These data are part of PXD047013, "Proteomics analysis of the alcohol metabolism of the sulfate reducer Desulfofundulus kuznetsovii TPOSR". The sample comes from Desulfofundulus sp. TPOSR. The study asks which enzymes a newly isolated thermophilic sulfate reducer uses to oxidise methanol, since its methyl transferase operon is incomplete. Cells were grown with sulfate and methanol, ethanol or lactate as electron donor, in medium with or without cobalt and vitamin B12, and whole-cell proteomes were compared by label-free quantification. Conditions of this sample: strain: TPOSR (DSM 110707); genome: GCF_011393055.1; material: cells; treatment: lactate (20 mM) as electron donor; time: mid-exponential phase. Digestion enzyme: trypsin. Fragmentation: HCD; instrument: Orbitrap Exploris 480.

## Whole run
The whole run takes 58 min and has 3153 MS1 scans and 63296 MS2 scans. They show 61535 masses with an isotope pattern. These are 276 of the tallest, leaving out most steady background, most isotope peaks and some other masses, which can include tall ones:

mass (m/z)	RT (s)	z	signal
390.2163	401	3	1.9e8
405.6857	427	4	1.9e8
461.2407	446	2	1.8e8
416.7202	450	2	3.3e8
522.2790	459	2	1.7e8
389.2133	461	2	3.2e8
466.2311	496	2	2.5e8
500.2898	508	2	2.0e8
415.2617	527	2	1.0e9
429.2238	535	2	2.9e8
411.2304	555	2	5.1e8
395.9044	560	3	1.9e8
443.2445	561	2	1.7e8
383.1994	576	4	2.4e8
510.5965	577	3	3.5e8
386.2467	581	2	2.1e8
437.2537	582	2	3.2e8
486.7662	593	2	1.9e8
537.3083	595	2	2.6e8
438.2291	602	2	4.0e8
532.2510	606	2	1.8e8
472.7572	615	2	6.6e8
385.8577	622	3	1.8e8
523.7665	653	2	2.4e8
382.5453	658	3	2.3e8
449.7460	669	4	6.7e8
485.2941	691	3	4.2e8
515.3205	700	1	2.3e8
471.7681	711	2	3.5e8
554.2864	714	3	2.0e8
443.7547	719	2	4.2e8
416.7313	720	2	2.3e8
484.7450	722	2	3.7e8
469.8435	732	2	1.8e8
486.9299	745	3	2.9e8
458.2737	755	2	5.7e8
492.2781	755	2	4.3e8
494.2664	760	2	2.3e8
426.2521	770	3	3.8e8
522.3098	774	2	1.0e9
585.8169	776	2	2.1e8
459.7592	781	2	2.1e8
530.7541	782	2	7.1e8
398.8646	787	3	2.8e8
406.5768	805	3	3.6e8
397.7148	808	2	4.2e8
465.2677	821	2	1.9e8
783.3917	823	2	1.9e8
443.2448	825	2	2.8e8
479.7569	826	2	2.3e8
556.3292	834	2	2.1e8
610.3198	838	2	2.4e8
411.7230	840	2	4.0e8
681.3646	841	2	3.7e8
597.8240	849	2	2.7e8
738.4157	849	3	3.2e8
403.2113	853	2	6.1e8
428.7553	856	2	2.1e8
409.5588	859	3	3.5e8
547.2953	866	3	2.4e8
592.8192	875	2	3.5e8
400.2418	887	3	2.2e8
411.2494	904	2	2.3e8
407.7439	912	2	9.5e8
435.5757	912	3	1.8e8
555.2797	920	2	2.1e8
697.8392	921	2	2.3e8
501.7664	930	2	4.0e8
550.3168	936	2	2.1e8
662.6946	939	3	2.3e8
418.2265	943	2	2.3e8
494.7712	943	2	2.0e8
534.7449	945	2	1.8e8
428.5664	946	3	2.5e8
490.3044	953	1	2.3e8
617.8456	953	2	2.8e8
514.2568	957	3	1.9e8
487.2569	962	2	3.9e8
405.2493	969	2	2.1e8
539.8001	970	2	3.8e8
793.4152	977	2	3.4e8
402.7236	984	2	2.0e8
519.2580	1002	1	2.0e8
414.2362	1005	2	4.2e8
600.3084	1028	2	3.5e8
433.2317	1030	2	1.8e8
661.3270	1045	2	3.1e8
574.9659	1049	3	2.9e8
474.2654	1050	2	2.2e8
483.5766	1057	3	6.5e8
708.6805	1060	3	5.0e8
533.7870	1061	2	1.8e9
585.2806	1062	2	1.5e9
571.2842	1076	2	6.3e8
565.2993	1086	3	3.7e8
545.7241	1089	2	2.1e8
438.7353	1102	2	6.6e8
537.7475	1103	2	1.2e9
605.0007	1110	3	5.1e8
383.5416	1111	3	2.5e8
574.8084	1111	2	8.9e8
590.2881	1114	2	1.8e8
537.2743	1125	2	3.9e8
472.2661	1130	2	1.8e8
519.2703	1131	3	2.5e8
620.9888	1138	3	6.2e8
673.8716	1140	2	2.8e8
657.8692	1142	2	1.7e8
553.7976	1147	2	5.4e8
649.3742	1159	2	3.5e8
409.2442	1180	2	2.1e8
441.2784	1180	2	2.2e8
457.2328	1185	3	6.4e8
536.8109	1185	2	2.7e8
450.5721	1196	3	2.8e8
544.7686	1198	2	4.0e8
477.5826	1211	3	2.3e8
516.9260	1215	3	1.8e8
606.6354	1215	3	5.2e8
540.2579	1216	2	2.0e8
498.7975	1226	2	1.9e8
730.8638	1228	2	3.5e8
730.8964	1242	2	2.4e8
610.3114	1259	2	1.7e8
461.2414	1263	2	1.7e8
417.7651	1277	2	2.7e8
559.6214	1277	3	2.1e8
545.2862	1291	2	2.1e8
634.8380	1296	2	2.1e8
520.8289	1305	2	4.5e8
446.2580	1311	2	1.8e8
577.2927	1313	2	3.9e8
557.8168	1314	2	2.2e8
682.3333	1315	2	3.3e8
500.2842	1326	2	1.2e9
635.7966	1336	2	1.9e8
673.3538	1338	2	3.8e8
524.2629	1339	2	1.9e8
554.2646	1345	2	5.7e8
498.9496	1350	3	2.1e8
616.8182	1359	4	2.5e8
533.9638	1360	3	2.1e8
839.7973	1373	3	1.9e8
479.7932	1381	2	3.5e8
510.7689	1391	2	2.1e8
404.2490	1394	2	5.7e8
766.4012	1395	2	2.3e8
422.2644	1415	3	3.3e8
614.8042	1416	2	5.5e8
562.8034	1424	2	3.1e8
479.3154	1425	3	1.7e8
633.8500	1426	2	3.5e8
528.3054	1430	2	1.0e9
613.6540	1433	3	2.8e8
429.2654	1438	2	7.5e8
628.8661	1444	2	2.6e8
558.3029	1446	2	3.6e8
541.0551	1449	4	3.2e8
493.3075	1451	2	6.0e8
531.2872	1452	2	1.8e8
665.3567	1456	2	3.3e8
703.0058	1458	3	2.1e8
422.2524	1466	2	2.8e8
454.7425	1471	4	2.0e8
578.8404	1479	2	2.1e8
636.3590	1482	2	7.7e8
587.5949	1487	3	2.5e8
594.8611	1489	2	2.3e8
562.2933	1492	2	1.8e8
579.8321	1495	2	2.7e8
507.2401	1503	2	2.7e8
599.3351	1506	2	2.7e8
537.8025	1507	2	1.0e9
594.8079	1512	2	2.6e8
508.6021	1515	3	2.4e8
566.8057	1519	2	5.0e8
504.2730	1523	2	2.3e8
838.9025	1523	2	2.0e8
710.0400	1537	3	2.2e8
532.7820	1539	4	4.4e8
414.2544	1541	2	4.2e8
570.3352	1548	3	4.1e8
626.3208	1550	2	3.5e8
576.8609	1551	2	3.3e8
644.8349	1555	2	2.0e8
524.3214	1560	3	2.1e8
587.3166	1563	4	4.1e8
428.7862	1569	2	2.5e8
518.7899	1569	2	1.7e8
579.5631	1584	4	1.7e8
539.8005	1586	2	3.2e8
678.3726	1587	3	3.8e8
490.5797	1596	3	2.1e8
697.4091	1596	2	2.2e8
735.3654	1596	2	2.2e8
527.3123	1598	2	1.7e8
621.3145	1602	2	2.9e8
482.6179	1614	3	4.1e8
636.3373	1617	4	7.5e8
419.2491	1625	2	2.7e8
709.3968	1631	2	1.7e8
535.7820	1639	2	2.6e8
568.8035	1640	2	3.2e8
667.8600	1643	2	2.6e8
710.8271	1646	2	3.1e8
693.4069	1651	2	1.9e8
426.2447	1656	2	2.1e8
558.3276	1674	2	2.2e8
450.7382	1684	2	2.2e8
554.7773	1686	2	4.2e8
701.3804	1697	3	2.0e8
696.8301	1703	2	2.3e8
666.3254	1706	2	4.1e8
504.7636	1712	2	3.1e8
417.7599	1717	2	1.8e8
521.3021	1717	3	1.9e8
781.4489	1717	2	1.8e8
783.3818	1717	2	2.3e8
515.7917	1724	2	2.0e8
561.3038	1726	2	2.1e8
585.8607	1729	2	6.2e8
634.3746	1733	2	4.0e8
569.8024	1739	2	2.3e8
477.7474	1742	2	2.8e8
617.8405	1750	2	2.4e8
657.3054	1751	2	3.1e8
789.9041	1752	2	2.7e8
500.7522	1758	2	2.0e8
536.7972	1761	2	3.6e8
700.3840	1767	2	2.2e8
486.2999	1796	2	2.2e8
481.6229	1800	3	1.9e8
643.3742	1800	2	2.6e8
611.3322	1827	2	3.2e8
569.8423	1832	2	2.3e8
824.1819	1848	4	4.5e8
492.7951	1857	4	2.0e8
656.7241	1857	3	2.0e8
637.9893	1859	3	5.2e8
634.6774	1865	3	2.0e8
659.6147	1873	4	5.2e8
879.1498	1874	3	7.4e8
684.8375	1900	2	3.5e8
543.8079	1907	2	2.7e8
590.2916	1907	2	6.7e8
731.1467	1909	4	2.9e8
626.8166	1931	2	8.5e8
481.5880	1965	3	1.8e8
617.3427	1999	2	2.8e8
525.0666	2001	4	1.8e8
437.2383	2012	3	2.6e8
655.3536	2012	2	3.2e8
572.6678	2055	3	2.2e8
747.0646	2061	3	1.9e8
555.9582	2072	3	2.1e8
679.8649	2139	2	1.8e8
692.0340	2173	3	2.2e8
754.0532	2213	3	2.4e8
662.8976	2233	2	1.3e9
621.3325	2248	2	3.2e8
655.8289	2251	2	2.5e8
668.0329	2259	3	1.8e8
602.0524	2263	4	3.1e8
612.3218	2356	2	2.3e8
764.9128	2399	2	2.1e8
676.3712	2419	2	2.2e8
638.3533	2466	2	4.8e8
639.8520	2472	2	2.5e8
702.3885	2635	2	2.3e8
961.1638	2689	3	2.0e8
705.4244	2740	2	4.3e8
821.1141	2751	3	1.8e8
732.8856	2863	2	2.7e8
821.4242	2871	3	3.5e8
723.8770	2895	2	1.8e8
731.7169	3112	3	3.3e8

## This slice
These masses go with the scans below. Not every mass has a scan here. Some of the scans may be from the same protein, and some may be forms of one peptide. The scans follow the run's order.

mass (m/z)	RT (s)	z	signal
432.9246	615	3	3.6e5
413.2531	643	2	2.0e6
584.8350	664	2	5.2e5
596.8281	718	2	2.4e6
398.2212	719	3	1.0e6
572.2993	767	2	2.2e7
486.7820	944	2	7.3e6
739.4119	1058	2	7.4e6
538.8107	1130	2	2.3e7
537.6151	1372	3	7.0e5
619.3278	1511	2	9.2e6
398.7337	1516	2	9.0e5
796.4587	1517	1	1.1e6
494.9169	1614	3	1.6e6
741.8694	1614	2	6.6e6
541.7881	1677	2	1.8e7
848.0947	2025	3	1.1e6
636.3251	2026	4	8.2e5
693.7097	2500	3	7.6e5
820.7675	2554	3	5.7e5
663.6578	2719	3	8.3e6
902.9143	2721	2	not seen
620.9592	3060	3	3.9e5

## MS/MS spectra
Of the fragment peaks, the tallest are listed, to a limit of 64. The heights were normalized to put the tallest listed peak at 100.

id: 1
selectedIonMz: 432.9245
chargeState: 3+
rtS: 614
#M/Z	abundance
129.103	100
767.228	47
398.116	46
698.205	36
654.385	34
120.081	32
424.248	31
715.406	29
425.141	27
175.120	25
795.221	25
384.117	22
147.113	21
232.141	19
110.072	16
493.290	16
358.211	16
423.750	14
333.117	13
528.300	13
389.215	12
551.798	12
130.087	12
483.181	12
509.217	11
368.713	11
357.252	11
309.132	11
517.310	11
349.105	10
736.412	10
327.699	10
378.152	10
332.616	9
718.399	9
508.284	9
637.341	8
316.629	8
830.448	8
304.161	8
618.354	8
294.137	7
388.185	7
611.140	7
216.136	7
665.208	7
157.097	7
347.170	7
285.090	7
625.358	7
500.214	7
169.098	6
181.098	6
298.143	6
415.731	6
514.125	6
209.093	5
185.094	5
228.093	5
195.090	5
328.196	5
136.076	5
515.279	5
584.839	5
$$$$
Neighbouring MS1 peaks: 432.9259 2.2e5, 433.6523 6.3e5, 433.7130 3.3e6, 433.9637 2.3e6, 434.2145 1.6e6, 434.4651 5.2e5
Candidate peptides:
* KLADSKPAEPLK (90%)
Explained peaks: 147.113 (y1), 357.252 (y3), 654.385 (y6), 327.699 (y6++), 528.300 (y10++), 584.839 (y11++), 515.279 (b5), 129.103 (y1-H2O), 130.087 (y1-NH3), 625.358 (b6-H2O)

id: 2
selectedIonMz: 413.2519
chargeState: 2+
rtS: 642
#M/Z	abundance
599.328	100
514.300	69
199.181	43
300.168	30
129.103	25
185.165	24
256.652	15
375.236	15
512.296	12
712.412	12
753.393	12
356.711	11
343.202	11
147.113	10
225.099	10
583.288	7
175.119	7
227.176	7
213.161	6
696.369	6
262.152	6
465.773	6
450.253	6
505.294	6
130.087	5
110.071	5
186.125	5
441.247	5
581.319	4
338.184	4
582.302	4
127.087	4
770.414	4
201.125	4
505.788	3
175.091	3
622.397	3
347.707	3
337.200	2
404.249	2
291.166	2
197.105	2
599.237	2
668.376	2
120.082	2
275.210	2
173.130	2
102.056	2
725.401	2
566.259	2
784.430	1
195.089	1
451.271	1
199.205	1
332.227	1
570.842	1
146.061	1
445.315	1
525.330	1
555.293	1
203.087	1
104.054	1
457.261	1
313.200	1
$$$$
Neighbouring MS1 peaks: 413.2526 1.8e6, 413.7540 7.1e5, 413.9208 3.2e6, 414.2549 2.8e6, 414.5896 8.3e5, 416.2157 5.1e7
Candidate peptides:
* LISHISR (99%)
Explained peaks: 175.119 (y1), 262.152 (y2), 375.236 (y3), 512.296 (y4), 256.652 (y4++), 599.328 (y5), 300.168 (y5++), 712.412 (y6), 356.711 (y6++), 227.176 (b2), 451.271 (b4), 581.319 (y5-H2O), 582.302 (y5-NH3), 291.166 (y5-H2O++), 347.707 (y6-H2O++), 199.181 (a2), 404.249 (precursor-H2O++), 173.130 (int. IS-CO), 197.105 (int. SH-CO), 201.125 (int. IS), 225.099 (int. SH), 338.184 (int. ISH), 110.071 (imm H)

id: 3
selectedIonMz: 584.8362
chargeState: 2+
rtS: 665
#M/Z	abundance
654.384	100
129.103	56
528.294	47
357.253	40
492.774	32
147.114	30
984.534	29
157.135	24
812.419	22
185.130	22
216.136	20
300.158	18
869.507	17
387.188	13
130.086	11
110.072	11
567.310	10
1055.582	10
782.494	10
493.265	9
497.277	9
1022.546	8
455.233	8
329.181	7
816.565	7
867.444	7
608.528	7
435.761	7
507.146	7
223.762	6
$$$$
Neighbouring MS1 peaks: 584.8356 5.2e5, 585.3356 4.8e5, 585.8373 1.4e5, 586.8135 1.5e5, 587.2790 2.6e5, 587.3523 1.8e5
Relative to scan 1, this peptide measures about 128.09 Da lighter. Shared peaks include that scan's y1, y3, y6 and y10++. Moved by the same mass: that scan's b5 to 387.188 (b4 here).
Candidate peptides:
* LADSKPAEPLK (99%)
Explained peaks: 147.114 (y1), 357.253 (y3), 654.384 (y6), 869.507 (y8), 984.534 (y9), 492.774 (y9++), 1055.582 (y10), 528.294 (y10++), 185.130 (b2), 300.158 (b3), 387.188 (b4), 812.419 (b8), 455.233 (b9++), 1022.546 (b10), 129.103 (y1-H2O), 130.086 (y1-NH3), 497.277 (b5-H2O), 157.135 (a2), 216.136 (int. SK)

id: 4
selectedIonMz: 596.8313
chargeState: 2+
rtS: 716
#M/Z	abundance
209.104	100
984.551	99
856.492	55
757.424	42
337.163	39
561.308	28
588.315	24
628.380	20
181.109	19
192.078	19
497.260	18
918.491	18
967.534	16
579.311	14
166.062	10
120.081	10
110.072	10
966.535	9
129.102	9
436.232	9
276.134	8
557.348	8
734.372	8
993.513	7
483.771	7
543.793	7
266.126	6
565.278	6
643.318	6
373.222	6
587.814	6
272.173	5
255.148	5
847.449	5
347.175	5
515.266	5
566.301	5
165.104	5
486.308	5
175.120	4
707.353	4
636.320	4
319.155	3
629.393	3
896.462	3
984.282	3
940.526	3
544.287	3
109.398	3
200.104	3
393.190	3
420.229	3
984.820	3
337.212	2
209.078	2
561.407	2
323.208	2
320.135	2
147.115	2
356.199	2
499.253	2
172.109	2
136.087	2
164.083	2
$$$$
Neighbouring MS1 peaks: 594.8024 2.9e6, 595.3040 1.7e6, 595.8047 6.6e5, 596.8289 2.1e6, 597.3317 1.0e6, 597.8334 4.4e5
Candidate peptides:
* AHQVEAAITPR (99%)
Explained peaks: 175.120 (y1), 272.173 (y2), 373.222 (y3), 486.308 (y4), 557.348 (y5), 628.380 (y6), 757.424 (y7), 856.492 (y8), 984.551 (y9), 561.308 (y10++), 209.104 (b2), 337.163 (b3), 436.232 (b4), 565.278 (b5), 636.320 (b6), 707.353 (b7), 255.148 (y2-NH3), 356.199 (y3-NH3), 966.535 (y9-H2O), 967.534 (y9-NH3), 483.771 (y9-H2O++), 319.155 (b3-H2O), 320.135 (b3-NH3), 181.109 (a2), 588.315 (precursor-NH3++), 266.126 (int. HQ), 110.072 (imm H)

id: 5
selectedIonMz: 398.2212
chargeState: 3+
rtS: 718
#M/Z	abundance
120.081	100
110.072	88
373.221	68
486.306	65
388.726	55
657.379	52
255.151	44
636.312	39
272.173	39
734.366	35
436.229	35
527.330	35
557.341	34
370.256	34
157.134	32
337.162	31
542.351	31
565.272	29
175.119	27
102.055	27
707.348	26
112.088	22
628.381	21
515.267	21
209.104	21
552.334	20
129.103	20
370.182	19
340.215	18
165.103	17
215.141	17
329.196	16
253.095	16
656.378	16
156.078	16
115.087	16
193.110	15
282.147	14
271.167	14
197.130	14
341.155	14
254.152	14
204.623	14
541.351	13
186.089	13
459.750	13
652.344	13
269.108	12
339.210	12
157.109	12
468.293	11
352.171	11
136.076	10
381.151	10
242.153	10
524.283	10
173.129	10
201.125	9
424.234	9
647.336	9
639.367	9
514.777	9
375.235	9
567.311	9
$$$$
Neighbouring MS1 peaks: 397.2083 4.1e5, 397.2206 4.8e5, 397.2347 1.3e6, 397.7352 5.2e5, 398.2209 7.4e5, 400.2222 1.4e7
Same neutral mass as scan 4, at another charge and at about the same time. Recurring here: that scan's b6, b7, y1, y2, y3, y4, y5 and y6.
Candidate peptides:
* AHQVEAAITPR (99%)
Explained peaks: 175.119 (y1), 272.173 (y2), 373.221 (y3), 486.306 (y4), 557.341 (y5), 628.381 (y6), 209.104 (b2), 337.162 (b3), 436.229 (b4), 565.272 (b5), 636.312 (b6), 707.348 (b7), 157.109 (y1-H2O), 468.293 (y4-H2O), 102.055 (imm E), 110.072 (imm H), 112.088 (imm R-NH3)

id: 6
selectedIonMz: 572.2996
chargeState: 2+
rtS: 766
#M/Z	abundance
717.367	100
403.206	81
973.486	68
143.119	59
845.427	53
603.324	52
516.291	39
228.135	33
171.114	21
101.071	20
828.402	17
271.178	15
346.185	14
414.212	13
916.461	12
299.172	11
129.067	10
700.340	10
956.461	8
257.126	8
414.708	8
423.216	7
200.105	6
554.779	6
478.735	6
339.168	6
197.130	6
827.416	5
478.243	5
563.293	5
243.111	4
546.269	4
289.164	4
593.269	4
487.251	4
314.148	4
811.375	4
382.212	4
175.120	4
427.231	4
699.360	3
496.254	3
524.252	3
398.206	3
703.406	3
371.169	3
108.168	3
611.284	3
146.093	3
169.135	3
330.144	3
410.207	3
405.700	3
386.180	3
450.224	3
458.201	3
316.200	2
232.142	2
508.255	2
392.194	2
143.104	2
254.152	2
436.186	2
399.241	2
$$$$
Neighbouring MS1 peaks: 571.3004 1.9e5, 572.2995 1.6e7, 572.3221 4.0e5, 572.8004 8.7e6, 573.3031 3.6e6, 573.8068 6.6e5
Candidate peptides:
* GIGAQNSIGGGGR (99%)
Explained peaks: 175.120 (y1), 232.142 (y2), 289.164 (y3), 346.185 (y4), 403.206 (y5), 516.291 (y6), 603.324 (y7), 717.367 (y8), 845.427 (y9), 423.216 (y9++), 916.461 (y10), 973.486 (y11), 487.251 (y11++), 171.114 (b2), 228.135 (b3), 299.172 (b4), 427.231 (b5), 386.180 (y5-NH3), 699.360 (y8-H2O), 700.340 (y8-NH3), 827.416 (y9-H2O), 828.402 (y9-NH3), 414.212 (y9-H2O++), 414.708 (y9-NH3++), 450.224 (y10-NH3++), 956.461 (y11-NH3), 478.243 (y11-H2O++), 478.735 (y11-NH3++), 410.207 (b5-NH3), 524.252 (b6-NH3), 611.284 (b7-NH3), 143.119 (a2), 271.178 (a4), 563.293 (precursor-H2O++), 129.067 (int. GA), 200.105 (int. AQ), 243.111 (int. QN), 257.126 (int. GAQ), 314.148 (int. AQN), 330.144 (int. QNS), 371.169 (int. GAQN), 101.071 (imm Q)

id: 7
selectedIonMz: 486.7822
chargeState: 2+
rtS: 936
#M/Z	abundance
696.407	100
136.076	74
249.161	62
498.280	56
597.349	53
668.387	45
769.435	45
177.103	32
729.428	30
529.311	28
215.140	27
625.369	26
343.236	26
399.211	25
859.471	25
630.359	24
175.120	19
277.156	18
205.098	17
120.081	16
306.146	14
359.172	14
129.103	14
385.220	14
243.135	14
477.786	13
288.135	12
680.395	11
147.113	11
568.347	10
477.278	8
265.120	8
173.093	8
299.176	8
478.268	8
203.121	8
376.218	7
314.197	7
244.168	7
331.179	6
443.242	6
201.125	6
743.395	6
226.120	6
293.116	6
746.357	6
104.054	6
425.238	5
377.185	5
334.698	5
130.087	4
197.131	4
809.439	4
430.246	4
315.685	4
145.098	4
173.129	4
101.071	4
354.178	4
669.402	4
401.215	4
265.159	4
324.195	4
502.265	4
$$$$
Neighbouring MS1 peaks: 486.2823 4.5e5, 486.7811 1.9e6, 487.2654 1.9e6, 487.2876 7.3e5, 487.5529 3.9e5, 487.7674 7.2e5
Candidate peptides:
* LYAGPQPVK (99%)
Explained peaks: 147.113 (y1), 343.236 (y3), 568.347 (y5), 625.369 (y6), 696.407 (y7), 859.471 (y8), 277.156 (b2), 502.265 (b5), 129.103 (y1-H2O), 130.087 (y1-NH3), 249.161 (a2), 478.268 (precursor-NH3++), 226.120 (int. AGP), 354.178 (int. AGPQ), 101.071 (imm Q), 136.076 (imm Y)

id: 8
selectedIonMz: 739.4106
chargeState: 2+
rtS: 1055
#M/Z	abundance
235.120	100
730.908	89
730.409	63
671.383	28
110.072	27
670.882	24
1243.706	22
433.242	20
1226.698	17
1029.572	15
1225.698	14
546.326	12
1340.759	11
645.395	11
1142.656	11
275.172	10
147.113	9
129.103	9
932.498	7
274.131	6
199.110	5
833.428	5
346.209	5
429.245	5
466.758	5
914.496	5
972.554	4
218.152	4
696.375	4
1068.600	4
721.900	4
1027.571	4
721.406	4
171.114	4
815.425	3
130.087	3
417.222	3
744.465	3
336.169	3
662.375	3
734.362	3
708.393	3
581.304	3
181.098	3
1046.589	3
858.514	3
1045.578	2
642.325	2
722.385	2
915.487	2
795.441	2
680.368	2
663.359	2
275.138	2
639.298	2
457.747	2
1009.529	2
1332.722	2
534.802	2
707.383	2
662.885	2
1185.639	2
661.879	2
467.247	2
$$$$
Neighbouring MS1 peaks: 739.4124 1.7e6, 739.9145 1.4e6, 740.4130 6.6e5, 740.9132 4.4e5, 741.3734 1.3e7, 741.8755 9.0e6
Candidate peptides:
* HPTIGNNVVISAGAK (99%)
Explained peaks: 147.113 (y1), 218.152 (y2), 275.172 (y3), 346.209 (y4), 433.242 (y5), 546.326 (y6), 645.395 (y7), 744.465 (y8), 858.514 (y9), 972.554 (y10), 1029.572 (y11), 1142.656 (y12), 1243.706 (y13), 1340.759 (y14), 670.882 (y14++), 235.120 (b2), 336.169 (b3), 734.362 (b7), 833.428 (b8), 417.222 (b8++), 932.498 (b9), 1045.578 (b10), 129.103 (y1-H2O), 130.087 (y1-NH3), 1225.698 (y13-H2O), 661.879 (y14-H2O++), 662.375 (y14-NH3++), 815.425 (b8-H2O), 914.496 (b9-H2O), 457.747 (b9-H2O++), 1027.571 (b10-H2O), 1185.639 (b12-H2O), 730.409 (precursor-H2O++), 171.114 (int. IG), 181.098 (int. PT-H2O), 199.110 (int. PT), 110.072 (imm H), 671.383 (y14++ iso1), 730.908 (precursor-H2O++ iso1), 1046.589 (b10 iso1), 1226.698 (y13-H2O iso1)

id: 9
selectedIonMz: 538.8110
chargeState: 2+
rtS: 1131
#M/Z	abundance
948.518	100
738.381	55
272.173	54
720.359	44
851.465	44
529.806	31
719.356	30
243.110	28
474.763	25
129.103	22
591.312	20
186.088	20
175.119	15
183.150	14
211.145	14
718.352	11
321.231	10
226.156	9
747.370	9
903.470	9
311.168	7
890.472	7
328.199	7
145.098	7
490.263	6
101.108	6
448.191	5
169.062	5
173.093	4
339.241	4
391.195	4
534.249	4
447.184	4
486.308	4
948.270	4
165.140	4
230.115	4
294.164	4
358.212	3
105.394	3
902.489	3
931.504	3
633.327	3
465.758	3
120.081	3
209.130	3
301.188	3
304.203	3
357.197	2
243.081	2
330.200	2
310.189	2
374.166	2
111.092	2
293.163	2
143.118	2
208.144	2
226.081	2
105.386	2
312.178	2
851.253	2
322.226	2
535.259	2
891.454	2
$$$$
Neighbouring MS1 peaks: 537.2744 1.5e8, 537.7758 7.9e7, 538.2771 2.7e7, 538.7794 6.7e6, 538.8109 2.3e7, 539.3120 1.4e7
Candidate peptides:
* KPLFTVSER (99%)
Explained peaks: 175.119 (y1), 391.195 (y3), 490.263 (y4), 591.312 (y5), 738.381 (y6), 851.465 (y7), 948.518 (y8), 474.763 (y8++), 226.156 (b2), 339.241 (b3), 486.308 (b4), 374.166 (y3-NH3), 465.758 (y8-H2O++), 208.144 (b2-H2O), 209.130 (b2-NH3), 321.231 (b3-H2O), 101.108 (a1), 529.806 (precursor-H2O++), 183.150 (int. PL-CO), 211.145 (int. PL), 358.212 (int. PLF), 120.081 (imm F)

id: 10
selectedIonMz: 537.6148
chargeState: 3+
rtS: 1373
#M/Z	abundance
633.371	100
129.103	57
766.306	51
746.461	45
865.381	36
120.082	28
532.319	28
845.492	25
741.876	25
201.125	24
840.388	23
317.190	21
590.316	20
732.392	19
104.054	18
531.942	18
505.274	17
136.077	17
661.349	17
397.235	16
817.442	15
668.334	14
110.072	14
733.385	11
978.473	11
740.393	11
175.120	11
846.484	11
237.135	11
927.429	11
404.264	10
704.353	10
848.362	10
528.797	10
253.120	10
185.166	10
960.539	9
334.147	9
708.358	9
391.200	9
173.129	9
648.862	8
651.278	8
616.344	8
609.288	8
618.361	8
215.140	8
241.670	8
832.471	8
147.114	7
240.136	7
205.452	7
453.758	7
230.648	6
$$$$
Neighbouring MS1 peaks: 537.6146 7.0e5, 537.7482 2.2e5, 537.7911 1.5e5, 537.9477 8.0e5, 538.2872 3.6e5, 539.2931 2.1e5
Candidate peptides:
* KFDEMDVLTQTRK (99%)
Explained peaks: 147.114 (y1), 404.264 (y3), 532.319 (y4), 633.371 (y5), 317.190 (y5++), 746.461 (y6), 960.539 (y8), 668.334 (y11++), 741.876 (y12++), 391.200 (b3), 651.278 (b5), 766.306 (b6), 865.381 (b7), 978.473 (b8), 129.103 (y1-H2O), 616.344 (y5-NH3), 848.362 (b7-NH3), 531.942 (precursor-NH3+++), 215.140 (int. LT), 104.054 (imm M), 120.082 (imm F)

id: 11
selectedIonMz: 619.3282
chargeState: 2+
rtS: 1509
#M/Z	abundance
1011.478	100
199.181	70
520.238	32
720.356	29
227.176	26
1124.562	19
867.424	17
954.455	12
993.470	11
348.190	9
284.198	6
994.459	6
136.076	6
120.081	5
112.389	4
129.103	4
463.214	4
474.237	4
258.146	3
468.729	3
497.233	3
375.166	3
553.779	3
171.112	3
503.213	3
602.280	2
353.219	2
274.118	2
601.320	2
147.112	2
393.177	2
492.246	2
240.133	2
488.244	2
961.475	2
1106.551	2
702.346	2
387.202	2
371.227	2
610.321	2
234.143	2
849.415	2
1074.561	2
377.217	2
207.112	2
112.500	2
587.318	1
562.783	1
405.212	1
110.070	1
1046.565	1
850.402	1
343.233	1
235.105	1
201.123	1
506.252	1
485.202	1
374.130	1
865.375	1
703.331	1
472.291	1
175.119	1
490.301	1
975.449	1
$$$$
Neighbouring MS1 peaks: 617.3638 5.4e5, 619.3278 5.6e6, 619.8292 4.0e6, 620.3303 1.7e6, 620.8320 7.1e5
Candidate peptides:
* ILGSFTVGDNSK (99%)
Explained peaks: 147.112 (y1), 234.143 (y2), 348.190 (y3), 463.214 (y4), 520.238 (y5), 720.356 (y7), 867.424 (y8), 954.455 (y9), 1011.478 (y10), 1124.562 (y11), 562.783 (y11++), 227.176 (b2), 284.198 (b3), 371.227 (b4), 129.103 (y1-H2O), 503.213 (y5-NH3), 602.280 (y6-NH3), 702.346 (y7-H2O), 703.331 (y7-NH3), 849.415 (y8-H2O), 850.402 (y8-NH3), 468.729 (y9-H2O++), 993.470 (y10-H2O), 994.459 (y10-NH3), 497.233 (y10-H2O++), 1106.551 (y11-H2O), 553.779 (y11-H2O++), 353.219 (b4-H2O), 199.181 (a2), 343.233 (a4), 610.321 (precursor-H2O++), 171.112 (int. LG), 201.123 (int. TV), 240.133 (int. LGS-H2O), 258.146 (int. LGS), 374.130 (int. GDNS), 393.177 (int. GSFT), 405.212 (int. LGSF), 120.081 (imm F)

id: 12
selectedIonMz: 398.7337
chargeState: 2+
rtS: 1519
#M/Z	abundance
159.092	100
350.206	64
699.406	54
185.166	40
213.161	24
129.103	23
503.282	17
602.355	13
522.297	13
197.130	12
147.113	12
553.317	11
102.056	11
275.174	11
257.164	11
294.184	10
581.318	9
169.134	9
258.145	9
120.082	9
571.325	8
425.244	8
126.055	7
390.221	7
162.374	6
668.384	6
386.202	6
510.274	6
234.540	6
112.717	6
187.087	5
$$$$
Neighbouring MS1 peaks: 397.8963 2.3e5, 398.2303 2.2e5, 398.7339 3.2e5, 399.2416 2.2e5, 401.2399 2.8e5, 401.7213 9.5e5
Candidate peptides:
* PPVVEQK (99%)
Explained peaks: 147.113 (y1), 275.174 (y2), 503.282 (y4), 602.355 (y5), 699.406 (y6), 350.206 (y6++), 294.184 (b3), 522.297 (b5), 129.103 (y1-H2O), 257.164 (y2-H2O), 258.145 (y2-NH3), 386.202 (y3-H2O), 390.221 (precursor-NH3++), 169.134 (int. PV-CO), 197.130 (int. PV), 425.244 (int. PVVE), 102.056 (imm E)

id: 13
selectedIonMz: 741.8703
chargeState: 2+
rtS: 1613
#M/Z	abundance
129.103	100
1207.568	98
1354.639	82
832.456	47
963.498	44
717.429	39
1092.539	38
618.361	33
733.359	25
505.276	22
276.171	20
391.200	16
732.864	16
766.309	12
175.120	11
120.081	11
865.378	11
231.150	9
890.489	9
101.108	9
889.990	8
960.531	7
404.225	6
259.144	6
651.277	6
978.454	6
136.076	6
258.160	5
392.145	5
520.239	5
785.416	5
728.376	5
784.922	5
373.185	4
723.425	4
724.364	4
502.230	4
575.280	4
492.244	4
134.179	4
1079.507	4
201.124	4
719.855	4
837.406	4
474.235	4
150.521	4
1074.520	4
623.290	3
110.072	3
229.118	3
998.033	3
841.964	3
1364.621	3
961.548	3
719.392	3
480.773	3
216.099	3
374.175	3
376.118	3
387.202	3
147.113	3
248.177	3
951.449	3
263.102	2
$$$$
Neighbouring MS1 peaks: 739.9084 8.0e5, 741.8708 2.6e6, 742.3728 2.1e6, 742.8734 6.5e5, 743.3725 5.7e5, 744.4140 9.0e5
Against scan 10, the neutral mass is about 128.10 Da lighter. Recurring here: that scan's b3, b5, b6, b7 and b8. Moved by the same mass: scan 10's y4 to 404.225 (y3 here), y5 to 505.276 (y4 here), y6 to 618.361 (y5 here), y8 to 832.456 (y7 here).
Candidate peptides:
* KFDEMDVLTQTR (99%)
Explained peaks: 175.120 (y1), 404.225 (y3), 505.276 (y4), 618.361 (y5), 717.429 (y6), 832.456 (y7), 963.498 (y8), 1092.539 (y9), 1354.639 (y11), 276.171 (b2), 391.200 (b3), 520.239 (b4), 651.277 (b5), 766.309 (b6), 865.378 (b7), 978.454 (b8), 1079.507 (b9), 1207.568 (b10), 387.202 (y3-NH3), 1074.520 (y9-H2O), 258.160 (b2-H2O), 259.144 (b2-NH3), 373.185 (b3-H2O), 374.175 (b3-NH3), 502.230 (b4-H2O), 101.108 (a1), 248.177 (a2), 492.244 (a4), 623.290 (a5), 732.864 (precursor-H2O++), 733.359 (precursor-NH3++), 263.102 (int. FD), 376.118 (int. DEM), 392.145 (int. FDE), 120.081 (imm F)

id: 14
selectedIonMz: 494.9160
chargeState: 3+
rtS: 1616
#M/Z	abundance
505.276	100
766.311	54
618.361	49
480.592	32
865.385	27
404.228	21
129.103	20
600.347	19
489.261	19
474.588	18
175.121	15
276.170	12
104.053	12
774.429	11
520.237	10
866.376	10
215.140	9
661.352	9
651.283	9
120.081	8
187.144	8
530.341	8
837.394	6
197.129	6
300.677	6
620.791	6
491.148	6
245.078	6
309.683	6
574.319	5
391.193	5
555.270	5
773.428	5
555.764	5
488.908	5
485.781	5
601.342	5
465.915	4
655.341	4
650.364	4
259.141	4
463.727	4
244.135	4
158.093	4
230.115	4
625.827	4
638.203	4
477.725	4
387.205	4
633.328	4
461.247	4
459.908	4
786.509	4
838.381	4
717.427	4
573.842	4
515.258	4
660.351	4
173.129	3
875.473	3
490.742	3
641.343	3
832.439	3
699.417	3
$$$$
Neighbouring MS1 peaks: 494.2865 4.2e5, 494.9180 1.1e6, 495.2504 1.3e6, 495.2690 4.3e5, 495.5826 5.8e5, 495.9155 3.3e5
The same neutral mass as scan 13, in a different charge state and at about the same time. The peaks in common include scan 13's b5, b6, b7, y1, y3, y4, y5 and y6.
Candidate peptides:
* KFDEMDVLTQTR (99%)
Explained peaks: 175.121 (y1), 404.228 (y3), 505.276 (y4), 618.361 (y5), 309.683 (y5++), 717.427 (y6), 276.170 (b2), 391.193 (b3), 520.237 (b4), 651.283 (b5), 766.311 (b6), 865.385 (b7), 158.093 (y1-NH3), 387.205 (y3-NH3), 244.135 (y4-H2O++), 600.347 (y5-H2O), 601.342 (y5-NH3), 300.677 (y5-H2O++), 699.417 (y6-H2O), 259.141 (b2-NH3), 488.908 (precursor-H2O+++), 187.144 (int. LT-CO), 197.129 (int. LT-H2O), 215.140 (int. LT), 230.115 (int. TQ), 245.078 (int. DE), 491.148 (int. DEMD), 104.053 (imm M), 120.081 (imm F)

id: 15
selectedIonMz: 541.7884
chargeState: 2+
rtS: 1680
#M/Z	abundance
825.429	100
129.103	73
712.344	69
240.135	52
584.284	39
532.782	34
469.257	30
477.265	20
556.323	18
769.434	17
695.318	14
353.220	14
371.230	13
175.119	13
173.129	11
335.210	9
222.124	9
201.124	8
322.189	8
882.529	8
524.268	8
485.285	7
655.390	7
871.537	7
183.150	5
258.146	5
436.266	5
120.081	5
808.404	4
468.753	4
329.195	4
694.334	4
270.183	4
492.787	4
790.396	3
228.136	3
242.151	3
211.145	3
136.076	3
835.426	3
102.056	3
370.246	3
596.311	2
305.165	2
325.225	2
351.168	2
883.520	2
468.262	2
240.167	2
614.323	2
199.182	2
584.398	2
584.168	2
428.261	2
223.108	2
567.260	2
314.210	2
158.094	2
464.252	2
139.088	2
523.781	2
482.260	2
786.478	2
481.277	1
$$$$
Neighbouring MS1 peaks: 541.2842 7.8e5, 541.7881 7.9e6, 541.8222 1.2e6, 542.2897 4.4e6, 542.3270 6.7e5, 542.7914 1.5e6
Candidate peptides:
* EKLQDFFR (99%)
Explained peaks: 175.119 (y1), 322.189 (y2), 469.257 (y3), 584.284 (y4), 712.344 (y5), 825.429 (y6), 477.265 (y7++), 258.146 (b2), 371.230 (b3), 158.094 (y1-NH3), 305.165 (y2-NH3), 567.260 (y4-NH3), 694.334 (y5-H2O), 695.318 (y5-NH3), 808.404 (y6-NH3), 468.262 (y7-H2O++), 468.753 (y7-NH3++), 240.135 (b2-H2O), 353.220 (b3-H2O), 481.277 (b4-H2O), 482.260 (b4-NH3), 596.311 (b5-H2O), 102.056 (a1), 532.782 (precursor-H2O++), 242.151 (int. LQ), 370.246 (int. KLQ), 120.081 (imm F)
Probably co-isolated: SLLNVAGVGPR [z=2] - 201.124 (b2), 314.210 (b3), 329.195 (y3), 428.261 (y4), 485.285 (y5), 556.323 (y6), 655.390 (y7), 769.434 (y8)

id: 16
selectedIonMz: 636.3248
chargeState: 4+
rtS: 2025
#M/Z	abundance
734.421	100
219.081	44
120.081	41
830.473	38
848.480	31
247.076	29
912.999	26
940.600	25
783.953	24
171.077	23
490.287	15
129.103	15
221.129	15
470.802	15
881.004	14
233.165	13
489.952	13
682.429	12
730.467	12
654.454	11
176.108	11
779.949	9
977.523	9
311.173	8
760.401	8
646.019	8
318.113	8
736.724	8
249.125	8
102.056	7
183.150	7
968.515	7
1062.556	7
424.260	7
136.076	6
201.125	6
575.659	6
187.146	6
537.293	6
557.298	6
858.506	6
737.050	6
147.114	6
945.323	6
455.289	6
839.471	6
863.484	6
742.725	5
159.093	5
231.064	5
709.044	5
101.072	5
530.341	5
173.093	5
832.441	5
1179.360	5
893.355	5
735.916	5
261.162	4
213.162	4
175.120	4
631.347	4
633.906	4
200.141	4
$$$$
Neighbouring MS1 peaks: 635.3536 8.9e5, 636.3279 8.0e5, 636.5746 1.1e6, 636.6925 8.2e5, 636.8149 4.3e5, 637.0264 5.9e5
Candidate peptides:
* DMATGNQEEVPLDRLAEEIKQR (90%)
Explained peaks: 175.120 (y1), 734.421 (y12++), 489.952 (y12+++), 783.953 (y13++), 848.480 (y14++), 912.999 (y15++), 1062.556 (y18++), 247.076 (b2), 318.113 (b3), 839.471 (y14-H2O++), 968.515 (y16-NH3++), 219.081 (a2), 101.072 (imm Q), 102.056 (imm E), 490.287 (y12+++ iso1)

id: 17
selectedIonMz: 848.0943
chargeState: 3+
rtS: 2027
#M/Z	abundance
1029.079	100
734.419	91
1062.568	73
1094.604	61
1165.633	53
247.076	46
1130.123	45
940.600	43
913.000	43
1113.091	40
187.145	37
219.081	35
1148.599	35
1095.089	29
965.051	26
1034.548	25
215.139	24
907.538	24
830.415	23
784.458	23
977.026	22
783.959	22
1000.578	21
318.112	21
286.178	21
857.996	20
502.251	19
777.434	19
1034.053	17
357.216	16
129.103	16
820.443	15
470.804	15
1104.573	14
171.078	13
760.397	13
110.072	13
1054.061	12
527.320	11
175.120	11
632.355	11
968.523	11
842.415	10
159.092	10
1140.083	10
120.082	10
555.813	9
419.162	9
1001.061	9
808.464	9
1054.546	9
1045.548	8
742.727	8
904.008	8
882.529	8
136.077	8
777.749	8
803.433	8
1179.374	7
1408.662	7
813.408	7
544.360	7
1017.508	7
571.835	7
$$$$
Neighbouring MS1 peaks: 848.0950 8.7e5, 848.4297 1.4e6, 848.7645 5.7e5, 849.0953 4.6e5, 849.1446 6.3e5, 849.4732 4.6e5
Same neutral mass as scan 16, in a different charge state and at about the same time. The peaks in common include scan 16's b2, b3, y1, y12++, y13++, y15++ and y18++.
Candidate peptides:
* DMATGNQEEVPLDRLAEEIKQR (99%)
Explained peaks: 175.120 (y1), 544.360 (y4), 571.835 (y9++), 734.419 (y12++), 783.959 (y13++), 913.000 (y15++), 977.026 (y16++), 1034.053 (y17++), 1062.568 (y18++), 1113.091 (y19++), 1148.599 (y20++), 247.076 (b2), 318.112 (b3), 419.162 (b4), 904.008 (y15-H2O++), 968.523 (y16-NH3++), 1054.061 (y18-NH3++), 1104.573 (y19-NH3++), 1140.083 (y20-NH3++), 219.081 (a2), 842.415 (precursor-NH3+++), 784.458 (y13++ iso1), 1034.548 (y17++ iso1)

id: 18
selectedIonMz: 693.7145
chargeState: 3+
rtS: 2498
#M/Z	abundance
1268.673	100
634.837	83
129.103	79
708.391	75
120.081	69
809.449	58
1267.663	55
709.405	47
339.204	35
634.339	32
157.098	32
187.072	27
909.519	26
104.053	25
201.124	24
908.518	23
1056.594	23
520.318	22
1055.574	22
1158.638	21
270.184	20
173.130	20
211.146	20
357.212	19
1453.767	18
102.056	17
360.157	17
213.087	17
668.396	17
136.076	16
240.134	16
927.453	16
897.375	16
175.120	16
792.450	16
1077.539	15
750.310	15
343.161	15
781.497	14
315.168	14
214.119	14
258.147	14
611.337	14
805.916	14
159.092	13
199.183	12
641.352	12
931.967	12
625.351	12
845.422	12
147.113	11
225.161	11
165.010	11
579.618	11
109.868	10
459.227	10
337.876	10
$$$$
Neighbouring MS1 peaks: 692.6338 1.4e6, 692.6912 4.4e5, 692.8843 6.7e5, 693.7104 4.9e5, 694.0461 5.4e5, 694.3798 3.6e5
Candidate peptides:
* GVISLGVGEPDFVTPWHIR (90%)
Explained peaks: 175.120 (y1), 611.337 (y4), 708.391 (y5), 809.449 (y6), 908.518 (y7), 1055.574 (y8), 1267.663 (y10), 634.339 (y10++), 157.098 (b2), 270.184 (b3), 357.212 (b4), 909.519 (b10), 339.204 (b4-H2O), 129.103 (a2), 173.130 (int. IS-CO), 187.072 (int. GE), 201.124 (int. IS), 213.087 (int. PD), 214.119 (int. GVG), 240.134 (int. SLG-H2O), 258.147 (int. SLG), 343.161 (int. GVGE), 360.157 (int. PDF), 459.227 (int. PDFV), 102.056 (imm E), 120.081 (imm F), 159.092 (imm W)

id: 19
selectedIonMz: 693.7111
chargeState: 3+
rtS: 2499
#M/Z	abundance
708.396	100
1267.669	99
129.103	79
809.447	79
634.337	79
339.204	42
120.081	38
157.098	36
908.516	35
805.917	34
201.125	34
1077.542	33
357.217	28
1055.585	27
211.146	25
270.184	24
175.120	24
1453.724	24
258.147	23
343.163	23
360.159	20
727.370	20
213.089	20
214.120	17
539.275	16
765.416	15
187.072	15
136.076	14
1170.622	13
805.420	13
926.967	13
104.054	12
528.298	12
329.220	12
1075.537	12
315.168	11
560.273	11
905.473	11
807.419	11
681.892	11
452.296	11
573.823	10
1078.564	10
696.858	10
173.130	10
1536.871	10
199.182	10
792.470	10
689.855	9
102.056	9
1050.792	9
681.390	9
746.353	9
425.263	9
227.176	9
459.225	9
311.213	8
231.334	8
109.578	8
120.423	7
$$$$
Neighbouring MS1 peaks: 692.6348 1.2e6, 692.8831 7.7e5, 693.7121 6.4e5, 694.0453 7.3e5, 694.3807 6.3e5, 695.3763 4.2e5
Same precursor as scan 18 and at about the same time. Shared peaks include that scan's b4, y1, y5, y6, y7, y8, y10 and y10++.
Candidate peptides:
* GVISLGVGEPDFVTPWHIR (99%)
Explained peaks: 175.120 (y1), 425.263 (y3), 708.396 (y5), 809.447 (y6), 908.516 (y7), 1055.585 (y8), 528.298 (y8++), 1170.622 (y9), 1267.669 (y10), 634.337 (y10++), 1453.724 (y12), 727.370 (y12++), 805.420 (y14++), 905.473 (y16++), 157.098 (b2), 270.184 (b3), 357.217 (b4), 689.855 (y11-H2O++), 339.204 (b4-H2O), 129.103 (a2), 329.220 (a4), 173.130 (int. IS-CO), 187.072 (int. GE), 201.125 (int. IS), 213.089 (int. PD), 214.120 (int. GVG), 258.147 (int. SLG), 343.163 (int. GVGE), 360.159 (int. PDF), 459.225 (int. PDFV), 560.273 (int. PDFVT), 102.056 (imm E), 120.081 (imm F)

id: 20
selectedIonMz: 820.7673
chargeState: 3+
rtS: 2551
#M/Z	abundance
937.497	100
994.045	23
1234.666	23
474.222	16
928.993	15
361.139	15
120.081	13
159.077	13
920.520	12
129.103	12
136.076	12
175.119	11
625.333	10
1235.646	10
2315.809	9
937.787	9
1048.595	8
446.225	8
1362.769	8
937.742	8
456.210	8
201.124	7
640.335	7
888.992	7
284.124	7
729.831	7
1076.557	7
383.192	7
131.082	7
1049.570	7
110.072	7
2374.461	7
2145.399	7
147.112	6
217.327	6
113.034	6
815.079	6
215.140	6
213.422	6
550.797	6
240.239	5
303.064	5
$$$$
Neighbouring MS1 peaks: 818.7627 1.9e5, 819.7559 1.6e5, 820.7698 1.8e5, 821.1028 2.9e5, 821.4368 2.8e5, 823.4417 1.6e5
Candidate peptides:
* GTSDILPGEVEKWQYLEQVIR (90%)
Explained peaks: 175.119 (y1), 920.520 (y7), 1048.595 (y8), 1234.666 (y9), 1362.769 (y10), 937.497 (y15++), 994.045 (y16++), 159.077 (b2), 361.139 (b4), 474.222 (b5), 928.993 (y15-NH3++), 456.210 (b5-H2O), 131.082 (a2), 446.225 (a5), 815.079 (precursor-NH3+++), 284.124 (int. PGE), 383.192 (int. PGEV), 640.335 (int. PGEVEK), 136.076 (imm Y)

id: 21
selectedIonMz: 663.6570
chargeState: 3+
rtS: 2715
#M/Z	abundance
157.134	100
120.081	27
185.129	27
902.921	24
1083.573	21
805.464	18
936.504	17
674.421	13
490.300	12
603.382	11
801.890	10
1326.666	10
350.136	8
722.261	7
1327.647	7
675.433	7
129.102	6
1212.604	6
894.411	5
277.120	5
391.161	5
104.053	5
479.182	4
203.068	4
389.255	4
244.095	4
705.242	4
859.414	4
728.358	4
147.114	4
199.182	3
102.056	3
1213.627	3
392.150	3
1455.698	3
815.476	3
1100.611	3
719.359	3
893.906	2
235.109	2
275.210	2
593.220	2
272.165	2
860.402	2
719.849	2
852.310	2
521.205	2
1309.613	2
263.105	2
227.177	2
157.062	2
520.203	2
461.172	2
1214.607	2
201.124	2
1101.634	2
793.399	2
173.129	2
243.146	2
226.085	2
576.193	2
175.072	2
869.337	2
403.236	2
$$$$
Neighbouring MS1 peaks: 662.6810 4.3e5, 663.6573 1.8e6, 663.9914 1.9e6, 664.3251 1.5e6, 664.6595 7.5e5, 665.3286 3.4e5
Candidate peptides:
* AISDFENEFMMALTNKK (99%)
Explained peaks: 147.114 (y1), 275.210 (y2), 389.255 (y3), 490.300 (y4), 603.382 (y5), 674.421 (y6), 805.464 (y7), 403.236 (y7++), 936.504 (y8), 1083.573 (y9), 1212.604 (y10), 1326.666 (y11), 1455.698 (y12), 728.358 (y12++), 801.890 (y13++), 859.414 (y14++), 902.921 (y15++), 185.129 (b2), 272.165 (b3), 129.102 (y1-H2O), 1309.613 (y11-NH3), 719.359 (y12-H2O++), 719.849 (y12-NH3++), 893.906 (y15-H2O++), 894.411 (y15-NH3++), 157.134 (a2), 173.129 (int. IS-CO), 175.072 (int. SD-CO), 201.124 (int. IS), 203.068 (int. SD), 226.085 (int. EN-H2O), 235.109 (int. DF-CO), 243.146 (int. NK), 244.095 (int. EN), 263.105 (int. DF), 277.120 (int. FE), 350.136 (int. SDF), 391.161 (int. FEN), 392.150 (int. DFE), 479.182 (int. SDFE), 520.203 (int. FENE), 102.056 (imm E), 104.053 (imm M), 120.081 (imm F)

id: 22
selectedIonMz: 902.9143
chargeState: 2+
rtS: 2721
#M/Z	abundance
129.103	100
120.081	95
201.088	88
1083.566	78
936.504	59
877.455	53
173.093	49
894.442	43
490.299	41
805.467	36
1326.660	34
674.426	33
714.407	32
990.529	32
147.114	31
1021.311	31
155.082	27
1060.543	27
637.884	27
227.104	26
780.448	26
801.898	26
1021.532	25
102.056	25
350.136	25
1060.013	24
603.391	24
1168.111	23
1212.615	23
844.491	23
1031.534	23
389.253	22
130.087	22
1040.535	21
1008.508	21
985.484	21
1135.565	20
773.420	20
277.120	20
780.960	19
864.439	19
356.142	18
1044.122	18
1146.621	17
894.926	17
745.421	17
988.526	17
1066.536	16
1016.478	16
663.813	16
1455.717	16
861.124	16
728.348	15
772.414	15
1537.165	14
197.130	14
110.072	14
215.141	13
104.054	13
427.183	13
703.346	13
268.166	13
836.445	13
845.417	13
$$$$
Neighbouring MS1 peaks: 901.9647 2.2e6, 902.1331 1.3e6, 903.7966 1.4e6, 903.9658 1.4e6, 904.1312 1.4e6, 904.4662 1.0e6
Relative to scan 21, this peptide measures about 184.14 Da lighter. The peaks in common include scan 21's y7, y8, y9, y10, y11, y12, y12++ and y13++.
Candidate peptides:
* SDFENEFMMALTNKK (90%)
Explained peaks: 147.114 (y1), 389.253 (y3), 490.299 (y4), 603.391 (y5), 674.426 (y6), 805.467 (y7), 936.504 (y8), 1083.566 (y9), 1212.615 (y10), 1326.660 (y11), 1455.717 (y12), 728.348 (y12++), 801.898 (y13++), 350.136 (b3), 129.103 (y1-H2O), 130.087 (y1-NH3), 1066.536 (y9-NH3), 102.056 (imm E), 104.054 (imm M), 120.081 (imm F)

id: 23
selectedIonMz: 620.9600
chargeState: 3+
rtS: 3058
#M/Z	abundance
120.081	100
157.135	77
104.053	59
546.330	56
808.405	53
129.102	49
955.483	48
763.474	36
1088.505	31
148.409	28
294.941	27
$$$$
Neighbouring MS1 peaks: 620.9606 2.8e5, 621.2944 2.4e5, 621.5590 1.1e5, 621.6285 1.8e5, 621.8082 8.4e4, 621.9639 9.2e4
Against scan 21, the neutral mass is about 128.09 Da lighter. Shifted by that mass: scan 21's y6 to 546.330 (y5 here), y8 to 808.405 (y7 here), y9 to 955.483 (y8 here).
Candidate peptides:
* AISDFENEFMMALTNK (60%)
* another sequence or form (40%)
Explained peaks: 546.330 (y5), 808.405 (y7), 955.483 (y8), 129.102 (y1-H2O), 157.135 (a2), 104.053 (imm M), 120.081 (imm F)

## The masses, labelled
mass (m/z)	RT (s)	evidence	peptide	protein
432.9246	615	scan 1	KLADSKPAEPLK	Serine acetyltransferase (A0A1M6G3C2)
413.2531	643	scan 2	LISHISR	Serine acetyltransferase (A0A1M6G3C2)
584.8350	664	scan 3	LADSKPAEPLK	Serine acetyltransferase (A0A1M6G3C2)
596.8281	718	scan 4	AHQVEAAITPR	Aminotransferase (A0A1M6KAC3)
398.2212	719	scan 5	AHQVEAAITPR	Aminotransferase (A0A1M6KAC3)
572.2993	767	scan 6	GIGAQNSIGGGGR	hisS
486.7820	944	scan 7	LYAGPQPVK	hisS
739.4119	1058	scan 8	HPTIGNNVVISAGAK	Serine acetyltransferase (A0A1M6G3C2)
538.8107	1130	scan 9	KPLFTVSER	coaD
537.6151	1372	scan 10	KFDEMDVLTQTRK	Antitoxin (A0A1M6MNP8)
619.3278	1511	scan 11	ILGSFTVGDNSK	Serine acetyltransferase (A0A1M6G3C2)
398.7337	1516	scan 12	PPVVEQK	coaD
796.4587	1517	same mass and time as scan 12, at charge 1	PPVVEQK	coaD
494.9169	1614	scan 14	KFDEMDVLTQTR	Antitoxin (A0A1M6MNP8)
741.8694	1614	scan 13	KFDEMDVLTQTR	Antitoxin (A0A1M6MNP8)
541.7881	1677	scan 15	EKLQDFFR	hisS
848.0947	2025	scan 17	DMATGNQEEVPLDRLAEEIKQR	hisS
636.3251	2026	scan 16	DMATGNQEEVPLDRLAEEIKQR	hisS
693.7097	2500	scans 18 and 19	GVISLGVGEPDFVTPWHIR	Aminotransferase (A0A1M6KAC3)
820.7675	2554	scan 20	GTSDILPGEVEKWQYLEQVIR	hisS
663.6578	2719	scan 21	AISDFENEFMMALTNKK	coaD
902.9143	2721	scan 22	SDFENEFMMALTNKK	coaD
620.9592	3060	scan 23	AISDFENEFMMALTNK (uncertain)	coaD, if the peptide is right

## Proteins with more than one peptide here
- Scans 1, 2, 3, 8 and 11: 5 peptides of Serine acetyltransferase (SAMN02745219_01609, A0A1M6G3C2, Desulfofundulus thermosubterraneus). These scans cover residues 55-61, 117-143 and 218-229 of its 244 residues.
- Scans 4, 5, 18 and 19: 2 peptides of Aminotransferase (SAMN02745219_02827, A0A1M6KAC3, Desulfofundulus thermosubterraneus). These scans cover residues 33-51 and 156-166 of its 418 residues.
- Scans 6, 7, 15, 16, 17 and 20: 5 peptides of Histidine--tRNA ligase (hisS, A0A1M6IEE6, Desulfofundulus thermosubterraneus). These scans cover residues 8-28, 95-103, 177-184, 273-285 and 397-418 of its 424 residues.
- Scans 9, 12, 21 and 22: 4 peptides of Phosphopantetheine adenylyltransferase (coaD, A0A1M6KGP6, Desulfofundulus thermosubterraneus). These scans cover residues 42-50, 91-107 and 146-152 of its 167 residues. Scan 23 may belong here too.
- Scans 10, 13 and 14: 2 peptides of Antitoxin (SAMN02745219_03488, A0A1M6MNP8, Desulfofundulus thermosubterraneus). These scans cover residues 50-62 of its 100 residues.